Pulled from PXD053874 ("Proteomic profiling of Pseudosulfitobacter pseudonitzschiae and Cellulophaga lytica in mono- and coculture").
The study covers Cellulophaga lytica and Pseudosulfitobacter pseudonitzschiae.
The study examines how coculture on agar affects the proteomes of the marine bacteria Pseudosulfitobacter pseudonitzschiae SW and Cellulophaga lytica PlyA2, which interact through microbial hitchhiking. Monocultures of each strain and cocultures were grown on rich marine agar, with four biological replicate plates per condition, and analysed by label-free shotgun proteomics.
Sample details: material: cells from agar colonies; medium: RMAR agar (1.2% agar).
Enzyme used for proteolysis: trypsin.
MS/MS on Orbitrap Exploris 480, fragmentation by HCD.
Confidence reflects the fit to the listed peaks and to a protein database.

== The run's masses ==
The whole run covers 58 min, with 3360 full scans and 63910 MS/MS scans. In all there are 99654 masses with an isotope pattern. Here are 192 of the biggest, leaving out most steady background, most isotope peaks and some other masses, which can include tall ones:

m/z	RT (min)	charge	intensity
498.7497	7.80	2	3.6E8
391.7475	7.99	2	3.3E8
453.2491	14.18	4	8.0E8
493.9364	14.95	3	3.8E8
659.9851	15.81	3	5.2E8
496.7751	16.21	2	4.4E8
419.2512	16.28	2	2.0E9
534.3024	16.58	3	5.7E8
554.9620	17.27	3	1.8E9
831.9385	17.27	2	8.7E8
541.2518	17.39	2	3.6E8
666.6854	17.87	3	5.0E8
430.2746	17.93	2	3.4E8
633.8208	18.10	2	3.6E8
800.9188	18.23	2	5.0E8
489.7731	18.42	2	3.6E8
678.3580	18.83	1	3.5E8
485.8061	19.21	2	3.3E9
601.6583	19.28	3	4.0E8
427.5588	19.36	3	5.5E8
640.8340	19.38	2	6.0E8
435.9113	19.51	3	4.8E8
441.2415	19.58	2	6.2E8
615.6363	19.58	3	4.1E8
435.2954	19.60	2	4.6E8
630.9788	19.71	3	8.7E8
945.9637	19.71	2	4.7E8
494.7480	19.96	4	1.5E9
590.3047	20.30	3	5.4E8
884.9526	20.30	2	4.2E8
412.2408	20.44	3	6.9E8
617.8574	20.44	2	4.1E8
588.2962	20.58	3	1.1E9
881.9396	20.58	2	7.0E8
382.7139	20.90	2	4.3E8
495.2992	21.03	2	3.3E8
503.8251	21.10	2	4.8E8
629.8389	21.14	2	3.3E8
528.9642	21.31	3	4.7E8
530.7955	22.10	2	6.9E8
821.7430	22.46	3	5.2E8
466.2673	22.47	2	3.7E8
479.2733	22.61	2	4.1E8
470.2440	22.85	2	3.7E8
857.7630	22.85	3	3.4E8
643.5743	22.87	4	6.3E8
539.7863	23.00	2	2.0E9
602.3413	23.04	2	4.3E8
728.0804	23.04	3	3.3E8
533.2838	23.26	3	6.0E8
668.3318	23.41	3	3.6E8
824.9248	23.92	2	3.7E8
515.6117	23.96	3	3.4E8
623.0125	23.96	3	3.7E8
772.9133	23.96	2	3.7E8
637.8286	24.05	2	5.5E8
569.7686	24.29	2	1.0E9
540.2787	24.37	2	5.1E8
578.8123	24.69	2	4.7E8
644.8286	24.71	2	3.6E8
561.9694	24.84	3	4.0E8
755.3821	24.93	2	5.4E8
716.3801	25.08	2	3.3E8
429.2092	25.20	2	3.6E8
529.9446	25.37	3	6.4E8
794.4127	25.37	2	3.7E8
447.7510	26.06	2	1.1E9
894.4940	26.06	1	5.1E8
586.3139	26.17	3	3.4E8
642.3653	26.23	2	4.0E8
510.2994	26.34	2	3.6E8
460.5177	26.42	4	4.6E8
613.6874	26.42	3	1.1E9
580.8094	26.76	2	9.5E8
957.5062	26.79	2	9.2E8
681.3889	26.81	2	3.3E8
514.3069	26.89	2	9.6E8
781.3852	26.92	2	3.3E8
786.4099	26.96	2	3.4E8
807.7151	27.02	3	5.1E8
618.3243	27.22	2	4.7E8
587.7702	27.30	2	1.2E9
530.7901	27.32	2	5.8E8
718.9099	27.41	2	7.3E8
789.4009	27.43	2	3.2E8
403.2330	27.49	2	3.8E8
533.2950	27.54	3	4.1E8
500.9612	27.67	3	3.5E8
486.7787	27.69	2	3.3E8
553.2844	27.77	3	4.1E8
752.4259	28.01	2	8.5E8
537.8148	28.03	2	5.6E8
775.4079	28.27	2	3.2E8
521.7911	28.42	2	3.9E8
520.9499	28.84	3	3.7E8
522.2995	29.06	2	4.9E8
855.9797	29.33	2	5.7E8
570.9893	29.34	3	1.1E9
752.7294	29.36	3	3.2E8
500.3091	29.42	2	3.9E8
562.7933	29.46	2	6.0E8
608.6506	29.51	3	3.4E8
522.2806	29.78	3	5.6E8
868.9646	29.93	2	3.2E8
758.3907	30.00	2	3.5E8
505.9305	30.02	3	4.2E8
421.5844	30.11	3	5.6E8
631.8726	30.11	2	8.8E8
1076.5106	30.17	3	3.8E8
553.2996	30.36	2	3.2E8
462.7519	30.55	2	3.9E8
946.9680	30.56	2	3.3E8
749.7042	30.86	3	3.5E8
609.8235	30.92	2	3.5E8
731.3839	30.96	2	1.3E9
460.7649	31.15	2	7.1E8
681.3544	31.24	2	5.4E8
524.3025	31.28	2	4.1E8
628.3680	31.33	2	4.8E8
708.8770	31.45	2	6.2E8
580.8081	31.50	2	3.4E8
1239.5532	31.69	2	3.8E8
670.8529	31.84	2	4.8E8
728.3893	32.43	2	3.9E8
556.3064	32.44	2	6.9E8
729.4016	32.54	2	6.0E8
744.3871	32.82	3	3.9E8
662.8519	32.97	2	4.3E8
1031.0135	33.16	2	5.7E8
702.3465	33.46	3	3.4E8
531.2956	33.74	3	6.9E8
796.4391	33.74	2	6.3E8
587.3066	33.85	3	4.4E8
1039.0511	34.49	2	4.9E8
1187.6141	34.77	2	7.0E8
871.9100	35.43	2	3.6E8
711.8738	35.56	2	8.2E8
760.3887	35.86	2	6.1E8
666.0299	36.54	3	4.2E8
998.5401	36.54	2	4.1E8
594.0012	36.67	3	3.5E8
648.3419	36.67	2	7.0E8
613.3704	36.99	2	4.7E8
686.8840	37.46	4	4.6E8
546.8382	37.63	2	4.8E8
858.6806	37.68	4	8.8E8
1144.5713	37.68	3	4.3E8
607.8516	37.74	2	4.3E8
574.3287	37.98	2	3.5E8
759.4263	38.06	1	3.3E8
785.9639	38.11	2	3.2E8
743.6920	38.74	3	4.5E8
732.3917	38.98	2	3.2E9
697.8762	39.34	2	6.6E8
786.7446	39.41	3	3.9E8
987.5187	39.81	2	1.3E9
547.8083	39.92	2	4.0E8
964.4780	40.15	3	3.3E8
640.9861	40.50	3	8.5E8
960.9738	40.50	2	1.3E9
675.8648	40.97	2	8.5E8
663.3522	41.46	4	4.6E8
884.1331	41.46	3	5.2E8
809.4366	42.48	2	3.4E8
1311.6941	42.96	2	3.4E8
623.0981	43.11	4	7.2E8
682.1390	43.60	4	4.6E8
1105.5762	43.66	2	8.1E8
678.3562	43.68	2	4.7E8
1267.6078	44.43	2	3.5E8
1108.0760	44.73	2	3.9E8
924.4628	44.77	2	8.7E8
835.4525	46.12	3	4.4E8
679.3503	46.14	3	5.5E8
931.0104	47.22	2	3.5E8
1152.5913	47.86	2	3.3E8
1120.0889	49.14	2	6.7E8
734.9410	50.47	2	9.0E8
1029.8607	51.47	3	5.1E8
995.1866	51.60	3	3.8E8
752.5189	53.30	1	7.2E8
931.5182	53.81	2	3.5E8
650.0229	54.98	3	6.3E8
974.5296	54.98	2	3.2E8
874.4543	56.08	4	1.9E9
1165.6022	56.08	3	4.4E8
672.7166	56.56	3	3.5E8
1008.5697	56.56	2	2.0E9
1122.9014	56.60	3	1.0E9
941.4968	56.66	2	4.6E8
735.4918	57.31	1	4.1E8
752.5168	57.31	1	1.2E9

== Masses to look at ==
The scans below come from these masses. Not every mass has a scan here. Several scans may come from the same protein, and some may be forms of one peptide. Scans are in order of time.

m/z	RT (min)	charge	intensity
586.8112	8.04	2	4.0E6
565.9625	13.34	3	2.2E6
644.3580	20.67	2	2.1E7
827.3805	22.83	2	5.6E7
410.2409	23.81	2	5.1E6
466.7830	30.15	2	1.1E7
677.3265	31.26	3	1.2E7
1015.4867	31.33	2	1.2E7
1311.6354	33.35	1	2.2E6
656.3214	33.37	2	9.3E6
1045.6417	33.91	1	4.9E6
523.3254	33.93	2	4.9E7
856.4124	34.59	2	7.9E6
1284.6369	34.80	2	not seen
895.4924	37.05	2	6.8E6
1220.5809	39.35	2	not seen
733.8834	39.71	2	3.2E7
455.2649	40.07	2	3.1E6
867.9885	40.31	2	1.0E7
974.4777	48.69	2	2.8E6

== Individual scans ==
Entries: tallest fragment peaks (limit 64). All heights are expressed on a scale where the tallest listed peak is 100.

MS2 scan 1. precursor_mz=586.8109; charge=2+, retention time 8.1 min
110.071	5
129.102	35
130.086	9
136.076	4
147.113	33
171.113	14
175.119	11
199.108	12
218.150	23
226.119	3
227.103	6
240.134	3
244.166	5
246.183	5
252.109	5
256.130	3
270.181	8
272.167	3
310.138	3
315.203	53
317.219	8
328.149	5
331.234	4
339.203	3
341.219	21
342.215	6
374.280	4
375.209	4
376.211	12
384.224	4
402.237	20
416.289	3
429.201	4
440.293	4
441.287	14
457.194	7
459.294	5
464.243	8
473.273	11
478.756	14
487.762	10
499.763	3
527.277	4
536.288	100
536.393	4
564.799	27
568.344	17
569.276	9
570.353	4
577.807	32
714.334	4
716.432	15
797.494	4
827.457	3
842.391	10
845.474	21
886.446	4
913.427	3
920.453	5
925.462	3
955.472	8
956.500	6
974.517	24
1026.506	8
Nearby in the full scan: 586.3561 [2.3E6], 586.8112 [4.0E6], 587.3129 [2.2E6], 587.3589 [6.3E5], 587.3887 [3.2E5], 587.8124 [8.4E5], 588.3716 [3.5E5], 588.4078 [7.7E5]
Explained peaks:
147.113 → y1 +K
218.150 → y2 +A
331.234 → y3 +I
459.294 → y4 +Q
716.432 → y6 +KE
845.474 → y7 +E
974.517 → y8 +E
487.762 → y8^2
536.288 → y9^2 +P
199.108 → b2 +TP
328.149 → b3 +E
457.194 → b4 +E
714.334 → b6 +KE
842.391 → b7 +Q
955.472 → b8 +I
1026.506 → b9 +A
129.102 → y1-18
130.086 → y1-17
827.457 → y7-18
956.500 → y8-18
478.756 → y8-18^2
310.138 → b3-18
171.113 → a2
429.201 → a4
577.807 → parent-18^2
227.103 → int(PE)
Assignment: TPEEKEQIAK
Posterior probability: 0.99
Runners-up: none found

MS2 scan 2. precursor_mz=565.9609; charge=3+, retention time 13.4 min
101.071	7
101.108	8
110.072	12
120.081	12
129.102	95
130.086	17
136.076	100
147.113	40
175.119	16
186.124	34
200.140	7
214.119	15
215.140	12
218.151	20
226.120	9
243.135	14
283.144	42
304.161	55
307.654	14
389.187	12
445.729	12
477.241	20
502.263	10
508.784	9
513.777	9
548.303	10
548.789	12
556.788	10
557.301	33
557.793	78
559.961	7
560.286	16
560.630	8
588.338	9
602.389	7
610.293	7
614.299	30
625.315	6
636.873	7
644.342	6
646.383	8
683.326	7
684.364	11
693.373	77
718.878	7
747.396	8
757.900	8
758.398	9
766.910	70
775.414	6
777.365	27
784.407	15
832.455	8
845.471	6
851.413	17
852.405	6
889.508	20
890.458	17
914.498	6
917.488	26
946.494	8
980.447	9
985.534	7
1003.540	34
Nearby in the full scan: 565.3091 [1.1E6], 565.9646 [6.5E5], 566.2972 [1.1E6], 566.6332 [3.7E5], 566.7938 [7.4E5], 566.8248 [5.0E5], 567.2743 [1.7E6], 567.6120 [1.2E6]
Relative to scan 1, the neutral mass is about 523.25 Da heavier. Shared peaks include scan 1's y1, y2 and y7. Shifted by that mass: that scan's b3 to 851.413 (b7 here), b4 to 980.447 (b8 here).
Explained peaks:
147.113 → y1 +K
218.151 → y2 +A
588.338 → y5 +EQI
845.471 → y7 +EK
693.373 → y12^2
766.910 → y13^2 +F
625.315 → b5
851.413 → b7 +PE
980.447 → b8 +E
683.326 → b11^2 +KEQ
129.102 → y1-18
130.086 → y1-17
200.140 → y2-18
684.364 → y12-18^2
757.900 → y13-18^2
758.398 → y13-17^2
610.293 → b10-18^2
283.144 → a2
559.961 → parent-18^3
560.286 → parent-17^3
101.071 → Imm-Q
101.108 → Imm-K
120.081 → Imm-F
136.076 → Imm-Y
Assignment: YFGRTPEEKEQIAK
Posterior probability: 0.99
Runners-up: none found
Apparently also in the isolation window: ELLYHSTNR, charge 2, m/z 566.79; its peaks: y1 175.119, b2 243.135, y4 477.241, y5 614.299, y6 777.365, y8 1003.540

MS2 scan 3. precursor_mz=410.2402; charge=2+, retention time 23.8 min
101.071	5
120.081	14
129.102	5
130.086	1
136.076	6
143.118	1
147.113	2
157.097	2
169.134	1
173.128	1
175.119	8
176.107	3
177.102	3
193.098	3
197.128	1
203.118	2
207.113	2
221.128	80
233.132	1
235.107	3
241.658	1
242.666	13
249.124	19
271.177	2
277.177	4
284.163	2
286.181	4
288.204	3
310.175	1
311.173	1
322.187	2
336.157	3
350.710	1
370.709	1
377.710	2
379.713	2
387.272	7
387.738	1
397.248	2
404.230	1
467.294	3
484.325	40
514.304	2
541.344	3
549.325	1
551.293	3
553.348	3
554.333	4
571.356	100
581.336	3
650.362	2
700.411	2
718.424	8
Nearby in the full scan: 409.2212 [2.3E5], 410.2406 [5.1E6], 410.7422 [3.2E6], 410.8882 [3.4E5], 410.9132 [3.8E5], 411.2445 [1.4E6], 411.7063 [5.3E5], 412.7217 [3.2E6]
Explained peaks:
175.119 → y1 +R
288.204 → y2 +L
387.272 → y3 +V
484.325 → y4 +P
242.666 → y4^2
571.356 → y5 +S
286.181 → y5^2
718.424 → y6 +F
249.124 → b2 +TF
336.157 → b3 +S
271.177 → y2-17
467.294 → y4-17
553.348 → y5-18
554.333 → y5-17
277.177 → y5-18^2
700.411 → y6-18
350.710 → y6-18^2
221.128 → a2
169.134 → int(PV-28)
197.128 → int(PV)
207.113 → int(FS-28)
235.107 → int(FS)
284.163 → int(SPV)
397.248 → int(SPVL)
120.081 → Imm-F
Assignment: TFSPVLR
Posterior probability: 0.99
Runners-up: none found

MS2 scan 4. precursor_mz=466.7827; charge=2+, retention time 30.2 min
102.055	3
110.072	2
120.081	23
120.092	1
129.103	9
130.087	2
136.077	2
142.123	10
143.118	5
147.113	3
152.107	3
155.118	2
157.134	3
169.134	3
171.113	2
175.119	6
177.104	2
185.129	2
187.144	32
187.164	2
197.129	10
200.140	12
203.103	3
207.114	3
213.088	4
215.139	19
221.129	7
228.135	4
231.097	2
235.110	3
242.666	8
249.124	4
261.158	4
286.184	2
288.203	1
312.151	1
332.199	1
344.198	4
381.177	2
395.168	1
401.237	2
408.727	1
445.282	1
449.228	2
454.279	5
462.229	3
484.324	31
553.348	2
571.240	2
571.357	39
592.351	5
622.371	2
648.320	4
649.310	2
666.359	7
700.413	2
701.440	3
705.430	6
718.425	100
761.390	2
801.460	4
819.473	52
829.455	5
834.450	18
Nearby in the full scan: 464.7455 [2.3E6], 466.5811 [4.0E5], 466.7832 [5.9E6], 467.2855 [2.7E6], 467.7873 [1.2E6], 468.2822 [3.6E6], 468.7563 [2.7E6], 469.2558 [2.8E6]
Against scan 3, the neutral mass is about 113.08 Da heavier. The peaks in common include scan 3's y1, y2, y4, y4^2, y5, y5^2 and y6.
Explained peaks:
175.119 → y1 +R
288.203 → y2 +L
484.324 → y4 +PV
242.666 → y4^2
571.357 → y5 +S
286.184 → y5^2
718.425 → y6 +F
819.473 → y7 +T
215.139 → b2 +IT
553.348 → y5-18
700.413 → y6-18
801.460 → y7-18
401.237 → y7-18^2
197.129 → b2-18
344.198 → b3-18
187.144 → a2
207.114 → int(FS-28)
221.129 → int(TF-28)
235.110 → int(FS)
249.124 → int(TF)
120.081 → Imm-F
Assignment: ITFSPVLR
Posterior probability: 0.99
Runners-up: none found

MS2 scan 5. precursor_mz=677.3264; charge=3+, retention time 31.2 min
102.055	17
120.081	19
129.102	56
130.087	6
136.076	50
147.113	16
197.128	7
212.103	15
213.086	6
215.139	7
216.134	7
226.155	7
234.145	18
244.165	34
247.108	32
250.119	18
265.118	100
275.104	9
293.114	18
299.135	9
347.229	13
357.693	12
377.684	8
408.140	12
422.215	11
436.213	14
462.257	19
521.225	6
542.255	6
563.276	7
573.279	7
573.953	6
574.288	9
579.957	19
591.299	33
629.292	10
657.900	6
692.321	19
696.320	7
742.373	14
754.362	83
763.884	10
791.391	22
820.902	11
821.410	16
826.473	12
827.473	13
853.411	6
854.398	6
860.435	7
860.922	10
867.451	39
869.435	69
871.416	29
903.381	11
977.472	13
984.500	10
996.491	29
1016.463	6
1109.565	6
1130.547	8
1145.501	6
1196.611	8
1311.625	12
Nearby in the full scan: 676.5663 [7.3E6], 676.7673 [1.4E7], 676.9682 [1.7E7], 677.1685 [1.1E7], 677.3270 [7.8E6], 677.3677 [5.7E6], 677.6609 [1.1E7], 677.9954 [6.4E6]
Explained peaks:
147.113 → y1 +K
234.145 → y2 +S
347.229 → y3 +L
462.257 → y4 +D
591.299 → y5 +E
754.362 → y6 +Y
377.684 → y6^2
867.451 → y7 +I
996.491 → y8 +E
1109.565 → y9 +L
1196.611 → y10 +S
1311.625 → y11 +D
763.884 → y13^2 +SK
820.902 → y14^2 +N
869.435 → y15^2 +P
579.957 → y15^3
293.114 → b2 +EY
129.102 → y1-18
130.087 → y1-17
216.134 → y2-18
860.435 → y15-18^2
860.922 → y15-17^2
275.104 → b2-18
903.381 → b8-18
1016.463 → b9-18
102.055 → a1
265.118 → a2
212.103 → int(PN)
299.135 → int(PNS)
408.140 → int(YED)
521.225 → int(IYED)
542.255 → int(PNSKD)
629.292 → int(PNSKDS)
136.076 → Imm-Y
821.410 → y14^2 M+1
Assignment: EYPNSKDSLEIYEDLSK
Posterior probability: 0.99
Runners-up: none found

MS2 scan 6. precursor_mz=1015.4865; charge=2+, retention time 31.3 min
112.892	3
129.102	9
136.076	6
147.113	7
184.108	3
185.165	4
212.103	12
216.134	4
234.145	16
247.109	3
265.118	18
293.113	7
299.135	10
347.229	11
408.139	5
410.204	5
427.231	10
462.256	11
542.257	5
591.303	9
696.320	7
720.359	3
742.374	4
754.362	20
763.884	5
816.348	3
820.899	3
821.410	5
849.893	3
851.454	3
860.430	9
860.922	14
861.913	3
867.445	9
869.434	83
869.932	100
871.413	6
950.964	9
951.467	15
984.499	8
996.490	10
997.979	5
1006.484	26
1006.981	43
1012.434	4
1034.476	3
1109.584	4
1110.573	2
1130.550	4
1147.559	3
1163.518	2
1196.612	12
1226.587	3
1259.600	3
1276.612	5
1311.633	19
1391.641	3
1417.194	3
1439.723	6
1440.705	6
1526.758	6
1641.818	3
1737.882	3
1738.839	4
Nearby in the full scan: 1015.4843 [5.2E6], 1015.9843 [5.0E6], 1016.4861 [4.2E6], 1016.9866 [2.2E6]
Same neutral mass as scan 5, at another charge and at about the same time. Shared peaks include scan 5's y7, y8, y9, y10, y11, y13^2, y14^2 and y15^2.
Explained peaks:
147.113 → y1 +K
234.145 → y2 +S
347.229 → y3 +L
462.256 → y4 +D
591.303 → y5 +E
754.362 → y6 +Y
867.445 → y7 +I
996.490 → y8 +E
1109.584 → y9 +L
1196.612 → y10 +S
1311.633 → y11 +D
1439.723 → y12 +K
720.359 → y12^2
1526.758 → y13 +S
763.884 → y13^2
820.899 → y14^2 +N
869.434 → y15^2 +P
950.964 → y16^2 +Y
293.113 → b2 +EY
1034.476 → b9
1163.518 → b10 +E
1276.612 → b11 +I
129.102 → y1-18
216.134 → y2-18
860.430 → y15-18^2
860.922 → y15-17^2
816.348 → b7-18
265.118 → a2
1006.484 → parent-18^2
1006.981 → parent-17^2
184.108 → int(PN-28)
212.103 → int(PN)
299.135 → int(PNS)
408.139 → int(YED)
427.231 → int(PNSK)
542.257 → int(PNSKD)
136.076 → Imm-Y
869.932 → y15^2 M+1
951.467 → y16^2 M+1
Assignment: EYPNSKDSLEIYEDLSK
Posterior probability: 0.99
Runners-up: none found

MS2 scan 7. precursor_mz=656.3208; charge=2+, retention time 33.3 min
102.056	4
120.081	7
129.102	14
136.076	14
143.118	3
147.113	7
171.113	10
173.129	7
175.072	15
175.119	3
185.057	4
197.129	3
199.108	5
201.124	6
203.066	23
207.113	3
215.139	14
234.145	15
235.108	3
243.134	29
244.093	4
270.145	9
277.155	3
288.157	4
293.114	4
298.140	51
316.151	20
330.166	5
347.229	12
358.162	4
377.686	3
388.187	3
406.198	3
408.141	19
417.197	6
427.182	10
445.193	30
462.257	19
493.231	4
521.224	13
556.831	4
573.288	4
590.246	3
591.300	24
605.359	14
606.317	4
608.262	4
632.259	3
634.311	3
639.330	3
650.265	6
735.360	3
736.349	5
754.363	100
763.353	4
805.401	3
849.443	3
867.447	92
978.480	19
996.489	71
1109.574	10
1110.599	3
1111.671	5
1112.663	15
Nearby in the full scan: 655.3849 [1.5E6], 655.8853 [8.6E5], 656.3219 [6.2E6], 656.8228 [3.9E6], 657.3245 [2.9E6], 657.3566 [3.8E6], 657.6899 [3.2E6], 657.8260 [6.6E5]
Relative to scan 5, the neutral mass is about 718.33 Da lighter. The peaks in common include that scan's y3, y4, y5, y6, y6^2, y7, y8 and y9.
Explained peaks:
147.113 → y1 +K
234.145 → y2 +S
347.229 → y3 +L
462.257 → y4 +D
591.300 → y5 +E
754.363 → y6 +Y
377.686 → y6^2
867.447 → y7 +I
996.489 → y8 +E
1109.574 → y9 +L
203.066 → b2 +DS
316.151 → b3 +L
445.193 → b4 +E
129.102 → y1-18
573.288 → y5-18
736.349 → y6-18
849.443 → y7-18
978.480 → y8-18
185.057 → b2-18
298.140 → b3-18
427.182 → b4-18
175.072 → a2
288.157 → a3
417.197 → a4
173.129 → int(SL-28)
201.124 → int(SL)
215.139 → int(LE-28)
243.134 → int(LE)
277.155 → int(IY)
293.114 → int(YE)
330.166 → int(SLE)
358.162 → int(EDL)
388.187 → int(EIY-18)
406.198 → int(EIY)
408.141 → int(YED)
521.224 → int(IYED)
102.056 → Imm-E
136.076 → Imm-Y
Assignment: DSLEIYEDLSK
Posterior probability: 0.99
Runners-up: none found

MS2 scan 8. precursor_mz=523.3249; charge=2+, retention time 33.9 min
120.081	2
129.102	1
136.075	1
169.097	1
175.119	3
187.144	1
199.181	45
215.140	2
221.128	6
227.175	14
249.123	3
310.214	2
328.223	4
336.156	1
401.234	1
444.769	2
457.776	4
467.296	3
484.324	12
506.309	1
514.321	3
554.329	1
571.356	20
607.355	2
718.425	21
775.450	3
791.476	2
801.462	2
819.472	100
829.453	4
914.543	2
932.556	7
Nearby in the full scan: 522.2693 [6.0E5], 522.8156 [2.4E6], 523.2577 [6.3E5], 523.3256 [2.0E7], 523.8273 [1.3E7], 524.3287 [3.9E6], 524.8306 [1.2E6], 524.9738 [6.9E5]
Against scan 4, this peptide measures about 113.08 Da heavier. The peaks in common include scan 4's y1, y4, y5, y6 and y7. Shifted by that mass: scan 4's b2 to 328.223 (b3 here).
Explained peaks:
175.119 → y1 +R
484.324 → y4 +PVL
571.356 → y5 +S
718.425 → y6 +F
819.472 → y7 +T
932.556 → y8 +I
227.175 → b2 +II
328.223 → b3 +T
467.296 → y4-17
554.329 → y5-17
801.462 → y7-18
401.234 → y7-18^2
914.543 → y8-18
457.776 → y8-18^2
310.214 → b3-18
199.181 → a2
514.321 → parent-18^2
187.144 → int(IT-28)
215.140 → int(IT)
221.128 → int(TF-28)
249.123 → int(TF)
336.156 → int(TFS)
120.081 → Imm-F
Assignment: IITFSPVLR
Posterior probability: 0.99
Runners-up: none found

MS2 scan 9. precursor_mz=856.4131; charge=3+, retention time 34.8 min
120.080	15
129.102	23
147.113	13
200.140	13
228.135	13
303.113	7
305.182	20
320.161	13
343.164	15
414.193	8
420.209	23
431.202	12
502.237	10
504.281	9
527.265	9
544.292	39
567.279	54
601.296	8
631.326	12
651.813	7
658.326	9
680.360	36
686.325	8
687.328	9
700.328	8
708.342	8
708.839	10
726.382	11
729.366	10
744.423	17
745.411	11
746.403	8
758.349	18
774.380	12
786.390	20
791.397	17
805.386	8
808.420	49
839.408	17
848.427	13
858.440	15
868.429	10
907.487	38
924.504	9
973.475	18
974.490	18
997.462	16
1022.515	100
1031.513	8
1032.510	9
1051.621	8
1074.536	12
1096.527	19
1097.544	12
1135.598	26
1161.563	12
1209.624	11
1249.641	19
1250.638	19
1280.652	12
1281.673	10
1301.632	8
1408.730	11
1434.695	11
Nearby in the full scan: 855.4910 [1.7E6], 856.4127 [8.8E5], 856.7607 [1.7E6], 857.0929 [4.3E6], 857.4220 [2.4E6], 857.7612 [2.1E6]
Explained peaks:
147.113 → y1 +K
305.182 → y3 +SA
420.209 → y4 +D
567.279 → y5 +F
680.360 → y6 +I
808.420 → y7 +Q
907.487 → y8 +V
1022.515 → y9 +D
1135.598 → y10 +I
1249.641 → y11 +N
129.102 → y1-18
200.140 → y2-18
791.397 → y7-17
839.408 → b8-18
1096.527 → b11-64
228.135 → int(NI)
343.164 → int(NID)
120.080 → Imm-F
1250.638 → y11 M+1
Assignment: KNGM[Oxidation]ISLN[Ammonia-loss]DTSGTNIDVQIFDSAK
Posterior probability: 0.15
Runners-up: KN[Ammonia-loss]GM[Oxidation]ISLNDTSGTNIDVQIFDSAK 0.15
These differ only in where the modification sits.

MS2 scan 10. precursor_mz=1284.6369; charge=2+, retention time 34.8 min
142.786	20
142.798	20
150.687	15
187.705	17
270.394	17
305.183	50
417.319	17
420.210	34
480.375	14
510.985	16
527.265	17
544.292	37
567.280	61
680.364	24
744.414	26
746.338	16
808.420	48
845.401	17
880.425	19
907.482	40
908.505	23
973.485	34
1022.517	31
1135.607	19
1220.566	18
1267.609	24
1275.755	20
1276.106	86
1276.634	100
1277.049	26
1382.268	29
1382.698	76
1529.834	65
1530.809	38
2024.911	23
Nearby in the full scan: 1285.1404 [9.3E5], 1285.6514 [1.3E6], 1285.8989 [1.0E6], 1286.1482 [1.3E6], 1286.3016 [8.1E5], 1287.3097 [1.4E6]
Explained peaks:
305.183 → y3 +SAK
420.210 → y4 +D
567.280 → y5 +F
680.364 → y6 +I
808.420 → y7 +Q
907.482 → y8 +V
1022.517 → y9 +D
1135.607 → y10 +I
544.292 → b5
744.414 → b7 +SL
973.485 → b9 +ND
527.265 → b5-17
1276.106 → parent-17^2
Assignment: KNGMISLNDTSGTNIDVQIFDSAK
Posterior probability: 0.99
Runners-up: none found

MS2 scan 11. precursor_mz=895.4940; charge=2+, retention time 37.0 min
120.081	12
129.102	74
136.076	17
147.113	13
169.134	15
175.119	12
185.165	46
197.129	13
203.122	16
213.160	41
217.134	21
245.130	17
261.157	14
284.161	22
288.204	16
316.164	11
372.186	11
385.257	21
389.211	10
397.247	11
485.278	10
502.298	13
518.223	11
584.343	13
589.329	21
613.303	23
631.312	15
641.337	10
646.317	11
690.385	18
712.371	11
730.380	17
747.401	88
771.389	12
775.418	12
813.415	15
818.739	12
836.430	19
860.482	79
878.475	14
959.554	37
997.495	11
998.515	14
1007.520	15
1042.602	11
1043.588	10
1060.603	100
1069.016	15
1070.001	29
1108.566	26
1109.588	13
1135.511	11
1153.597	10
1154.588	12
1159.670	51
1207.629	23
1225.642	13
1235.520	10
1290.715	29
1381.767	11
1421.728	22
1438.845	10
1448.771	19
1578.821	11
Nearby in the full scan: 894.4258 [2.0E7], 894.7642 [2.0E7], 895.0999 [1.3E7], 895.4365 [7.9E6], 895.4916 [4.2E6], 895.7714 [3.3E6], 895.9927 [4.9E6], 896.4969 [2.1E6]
Explained peaks:
147.113 → y1 +K
261.157 → y2 +N
389.211 → y3 +Q
502.298 → y4 +L
589.329 → y5 +S
690.385 → y6 +T
747.401 → y7 +G
860.482 → y8 +L
959.554 → y9 +V
1060.603 → y10 +T
1159.670 → y11 +V
1290.715 → y12 +M
1448.771 → y14 +GT
213.160 → b2 +VL
631.312 → b6
730.380 → b7 +V
1043.588 → b10 +TVL
129.102 → y1-18
372.186 → y3-17
485.278 → y4-17
1042.602 → y10-18
613.303 → b6-18
712.371 → b7-18
813.415 → b8-18
185.165 → a2
Assignment: VLEGTMVTVLGTSLQNK
Posterior probability: 0.99
Runners-up: none found
Apparently also in the isolation window: GAIKDVVTFETLVENR, charge 2, m/z 895.99; its peaks: y1 175.119, b6 584.343, y8 1007.520, y9 1108.566, y10 1207.629, y12 1421.728

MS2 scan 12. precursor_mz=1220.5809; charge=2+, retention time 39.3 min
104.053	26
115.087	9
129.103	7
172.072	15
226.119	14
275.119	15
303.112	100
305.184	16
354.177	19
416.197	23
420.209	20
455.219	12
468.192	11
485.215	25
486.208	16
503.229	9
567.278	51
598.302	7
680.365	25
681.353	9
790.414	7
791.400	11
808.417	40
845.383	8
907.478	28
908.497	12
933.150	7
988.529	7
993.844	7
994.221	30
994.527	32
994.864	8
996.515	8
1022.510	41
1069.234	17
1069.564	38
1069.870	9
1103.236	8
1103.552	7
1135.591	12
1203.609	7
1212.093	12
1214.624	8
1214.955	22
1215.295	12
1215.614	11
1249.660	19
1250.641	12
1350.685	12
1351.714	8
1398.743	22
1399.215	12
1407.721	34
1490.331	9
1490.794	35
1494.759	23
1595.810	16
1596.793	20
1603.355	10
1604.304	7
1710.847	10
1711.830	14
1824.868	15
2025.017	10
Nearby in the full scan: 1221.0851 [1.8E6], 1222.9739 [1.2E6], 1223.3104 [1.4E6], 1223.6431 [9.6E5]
Compared with scan 10, the neutral mass is about 128.11 Da lighter. Recurring here: scan 10's y3, y4, y5, y6, y7, y8, y9 and y10. Moved by the same mass: that scan's b9 to 845.383 (b8 here).
Explained peaks:
305.184 → y3 +SAK
420.209 → y4 +D
567.278 → y5 +F
680.365 → y6 +I
808.417 → y7 +Q
907.478 → y8 +V
1022.510 → y9 +D
1135.591 → y10 +I
1249.660 → y11 +N
1350.685 → y12 +T
1407.721 → y13 +G
1494.759 → y14 +S
1595.810 → y15 +T
1710.847 → y16 +D
1824.868 → y17 +N
2025.017 → y19 +SL
172.072 → b2 +NG
303.112 → b3 +M
416.197 → b4 +I
503.229 → b5 +S
845.383 → b8 +LND
129.103 → y1-18
790.414 → y7-18
791.400 → y7-17
485.215 → b5-18
486.208 → b5-17
598.302 → b6-18
275.119 → a3
1212.093 → parent-17^2
104.053 → Imm-M
Assignment: NGMISLNDTSGTNIDVQIFDSAK
Posterior probability: 0.90
Runners-up: none found

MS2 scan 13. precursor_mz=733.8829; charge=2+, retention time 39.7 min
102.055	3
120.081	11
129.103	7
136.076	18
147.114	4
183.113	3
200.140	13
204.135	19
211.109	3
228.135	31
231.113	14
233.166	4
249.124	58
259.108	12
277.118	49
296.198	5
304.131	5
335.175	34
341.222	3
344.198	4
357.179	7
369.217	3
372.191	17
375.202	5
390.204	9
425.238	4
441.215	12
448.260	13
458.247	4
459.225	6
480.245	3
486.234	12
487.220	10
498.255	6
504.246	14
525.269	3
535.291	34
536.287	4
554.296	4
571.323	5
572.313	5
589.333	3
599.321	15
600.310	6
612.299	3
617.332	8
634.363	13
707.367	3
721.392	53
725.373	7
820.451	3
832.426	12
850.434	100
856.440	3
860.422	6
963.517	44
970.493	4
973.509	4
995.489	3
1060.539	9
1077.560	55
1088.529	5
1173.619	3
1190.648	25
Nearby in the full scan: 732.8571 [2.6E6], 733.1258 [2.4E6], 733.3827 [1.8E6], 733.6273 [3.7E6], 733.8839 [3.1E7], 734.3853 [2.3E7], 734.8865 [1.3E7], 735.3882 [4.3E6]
Explained peaks:
147.114 → y1 +K
204.135 → y2 +G
335.175 → y3 +M
448.260 → y4 +I
535.291 → y5 +S
634.363 → y6 +V
721.392 → y7 +S
850.434 → y8 +E
963.517 → y9 +I
1077.560 → y10 +N
1190.648 → y11 +L
277.118 → b2 +EF
390.204 → b3 +L
504.246 → b4 +N
617.332 → b5 +I
129.103 → y1-18
832.426 → y8-18
1060.539 → y10-17
1173.619 → y11-17
259.108 → b2-18
372.191 → b3-18
486.234 → b4-18
487.220 → b4-17
599.321 → b5-18
102.055 → a1
249.124 → a2
589.333 → a5
725.373 → parent-17^2
200.140 → int(LN-28)
228.135 → int(LN)
341.222 → int(LNI)
357.179 → int(NIE)
375.202 → int(FLN)
120.081 → Imm-F
Assignment: EFLNIESVSIMGK
Posterior probability: 0.99
Runners-up: none found

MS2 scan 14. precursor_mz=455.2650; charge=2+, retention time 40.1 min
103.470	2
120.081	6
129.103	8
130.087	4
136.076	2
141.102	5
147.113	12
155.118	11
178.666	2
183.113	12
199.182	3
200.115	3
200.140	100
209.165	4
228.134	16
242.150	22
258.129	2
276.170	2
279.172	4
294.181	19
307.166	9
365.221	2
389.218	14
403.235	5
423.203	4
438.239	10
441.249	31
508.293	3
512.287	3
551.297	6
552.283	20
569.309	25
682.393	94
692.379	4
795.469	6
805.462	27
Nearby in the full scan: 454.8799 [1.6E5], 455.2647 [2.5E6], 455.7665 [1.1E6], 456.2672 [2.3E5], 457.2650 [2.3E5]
Explained peaks:
147.113 → y1 +K
294.181 → y2 +F
441.249 → y3 +F
569.309 → y4 +Q
682.393 → y5 +L
795.469 → y6 +I
228.134 → b2 +NI
129.103 → y1-18
130.087 → y1-17
276.170 → y2-18
551.297 → y4-18
552.283 → y4-17
200.140 → a2
242.150 → int(LQ)
389.218 → int(LQF)
423.203 → int(QFF)
120.081 → Imm-F
Assignment: NILQFFK
Posterior probability: 0.99
Runners-up: none found

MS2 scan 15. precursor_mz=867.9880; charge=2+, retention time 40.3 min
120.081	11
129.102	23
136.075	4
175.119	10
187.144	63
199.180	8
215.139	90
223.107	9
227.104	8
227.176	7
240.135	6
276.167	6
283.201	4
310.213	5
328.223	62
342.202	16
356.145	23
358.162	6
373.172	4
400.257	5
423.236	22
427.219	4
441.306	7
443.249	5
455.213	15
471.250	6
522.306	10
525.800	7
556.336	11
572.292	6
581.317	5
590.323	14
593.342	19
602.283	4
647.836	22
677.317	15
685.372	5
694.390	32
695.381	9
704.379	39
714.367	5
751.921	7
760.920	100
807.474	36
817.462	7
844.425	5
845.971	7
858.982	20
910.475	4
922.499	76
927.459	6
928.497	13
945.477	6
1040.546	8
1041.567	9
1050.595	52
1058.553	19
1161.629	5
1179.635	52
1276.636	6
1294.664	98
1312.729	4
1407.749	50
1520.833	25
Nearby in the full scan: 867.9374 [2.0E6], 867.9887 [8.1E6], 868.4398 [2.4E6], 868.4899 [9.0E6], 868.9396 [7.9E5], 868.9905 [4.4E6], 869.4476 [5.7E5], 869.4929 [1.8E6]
Explained peaks:
922.499 → y8
1050.595 → y9 +K
525.800 → y9^2
1520.833 → y13
760.920 → y13^2
817.462 → y14^2 +I
215.139 → b2 +TI
572.292 → b5 +DEL
685.372 → b6 +L
129.102 → y1-18
751.921 → y13-18^2
187.144 → a2
858.982 → parent-18^2
199.180 → int(LL-28)
227.176 → int(LL)
358.162 → int(IDE)
136.075 → Imm-Y
Assignment: TIDELLKPYQKGTTK
Posterior probability: 0.65
Runners-up: none found

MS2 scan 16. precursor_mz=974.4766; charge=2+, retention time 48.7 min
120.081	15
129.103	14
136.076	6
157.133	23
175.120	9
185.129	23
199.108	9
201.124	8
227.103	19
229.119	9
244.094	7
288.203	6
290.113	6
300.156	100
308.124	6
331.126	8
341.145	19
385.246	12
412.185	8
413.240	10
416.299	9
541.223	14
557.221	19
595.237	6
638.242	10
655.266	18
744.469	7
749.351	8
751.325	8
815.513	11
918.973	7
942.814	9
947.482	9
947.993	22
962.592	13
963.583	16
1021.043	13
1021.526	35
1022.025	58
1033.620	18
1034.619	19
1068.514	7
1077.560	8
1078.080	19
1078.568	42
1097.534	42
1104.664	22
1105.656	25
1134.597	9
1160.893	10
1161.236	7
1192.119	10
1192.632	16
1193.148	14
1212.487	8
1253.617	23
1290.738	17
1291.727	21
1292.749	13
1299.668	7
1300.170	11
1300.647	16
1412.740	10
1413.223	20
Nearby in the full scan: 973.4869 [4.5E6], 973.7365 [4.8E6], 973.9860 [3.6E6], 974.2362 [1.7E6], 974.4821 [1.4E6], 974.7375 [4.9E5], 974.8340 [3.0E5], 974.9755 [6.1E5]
Explained peaks:
1097.534 → y9
1253.617 → y11 +GV
308.124 → b3 +YGS
595.237 → b6 +ATD
751.325 → b8 +VG
129.103 → y1-18
201.124 → y2-17
290.113 → b3-18
120.081 → Imm-F
136.076 → Imm-Y
Assignment: YGSATDVGVPDFIEFMAK isolated at M+1
Posterior probability: 0.75
Runners-up: none found

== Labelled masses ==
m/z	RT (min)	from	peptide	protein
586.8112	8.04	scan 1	TPEEKEQIAK	Tat (Twin-arginine translocation) pathway signal sequence domain protein (F0RIR2)
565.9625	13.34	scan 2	YFGRTPEEKEQIAK	Tat (Twin-arginine translocation) pathway signal sequence domain protein (F0RIR2)
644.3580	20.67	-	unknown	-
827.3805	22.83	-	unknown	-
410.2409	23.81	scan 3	TFSPVLR	Uncharacterized protein (F0RHD4)
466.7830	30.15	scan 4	ITFSPVLR	Uncharacterized protein (F0RHD4)
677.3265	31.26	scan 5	EYPNSKDSLEIYEDLSK	Uncharacterized protein (F0RHD4)
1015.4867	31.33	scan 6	EYPNSKDSLEIYEDLSK	Uncharacterized protein (F0RHD4)
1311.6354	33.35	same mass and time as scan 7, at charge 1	DSLEIYEDLSK	Uncharacterized protein (F0RHD4)
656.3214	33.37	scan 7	DSLEIYEDLSK	Uncharacterized protein (F0RHD4)
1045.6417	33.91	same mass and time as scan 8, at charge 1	IITFSPVLR	Uncharacterized protein (F0RHD4)
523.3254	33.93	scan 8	IITFSPVLR	Uncharacterized protein (F0RHD4)
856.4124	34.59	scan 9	KNGM[Oxidation]ISLN[Ammonia-loss]DTSGTNIDVQIFDSAK (only a guess)	Uncharacterized protein (F0RHD4), if the peptide is right
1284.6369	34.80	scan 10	KNGMISLNDTSGTNIDVQIFDSAK	Uncharacterized protein (F0RHD4)
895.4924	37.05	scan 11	VLEGTMVTVLGTSLQNK	Uncharacterized protein (F0RHD4)
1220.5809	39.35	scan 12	NGMISLNDTSGTNIDVQIFDSAK	Uncharacterized protein (F0RHD4)
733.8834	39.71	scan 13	EFLNIESVSIMGK	Uncharacterized protein (F0RHD4)
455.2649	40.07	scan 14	NILQFFK	Uncharacterized protein (F0RHD4)
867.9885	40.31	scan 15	TIDELLKPYQKGTTK (uncertain)	Uncharacterized protein (F0RHD4), if the peptide is right
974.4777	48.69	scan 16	YGSATDVGVPDFIEFMAK isolated at M+1 (uncertain)	Tat (Twin-arginine translocation) pathway signal sequence domain protein (F0RIR2), if the peptide is right

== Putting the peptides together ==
- Scans 1 and 2: 2 peptides of Tat (Twin-arginine translocation) pathway signal sequence domain protein (Celly_2589, F0RIR2). These scans cover residues 44-57 of its 235 residues. Scan 16 may belong here too.
- Scans 3, 4, 5, 6, 7, 8, 10, 11, 12, 13 and 14: 10 peptides of Uncharacterized protein (Celly_1348, F0RHD4). These scans cover residues 235-243, 296-312, 328-351, 402-414 and 458-481 of its 561 residues. Scans 9 and 15 may belong here too.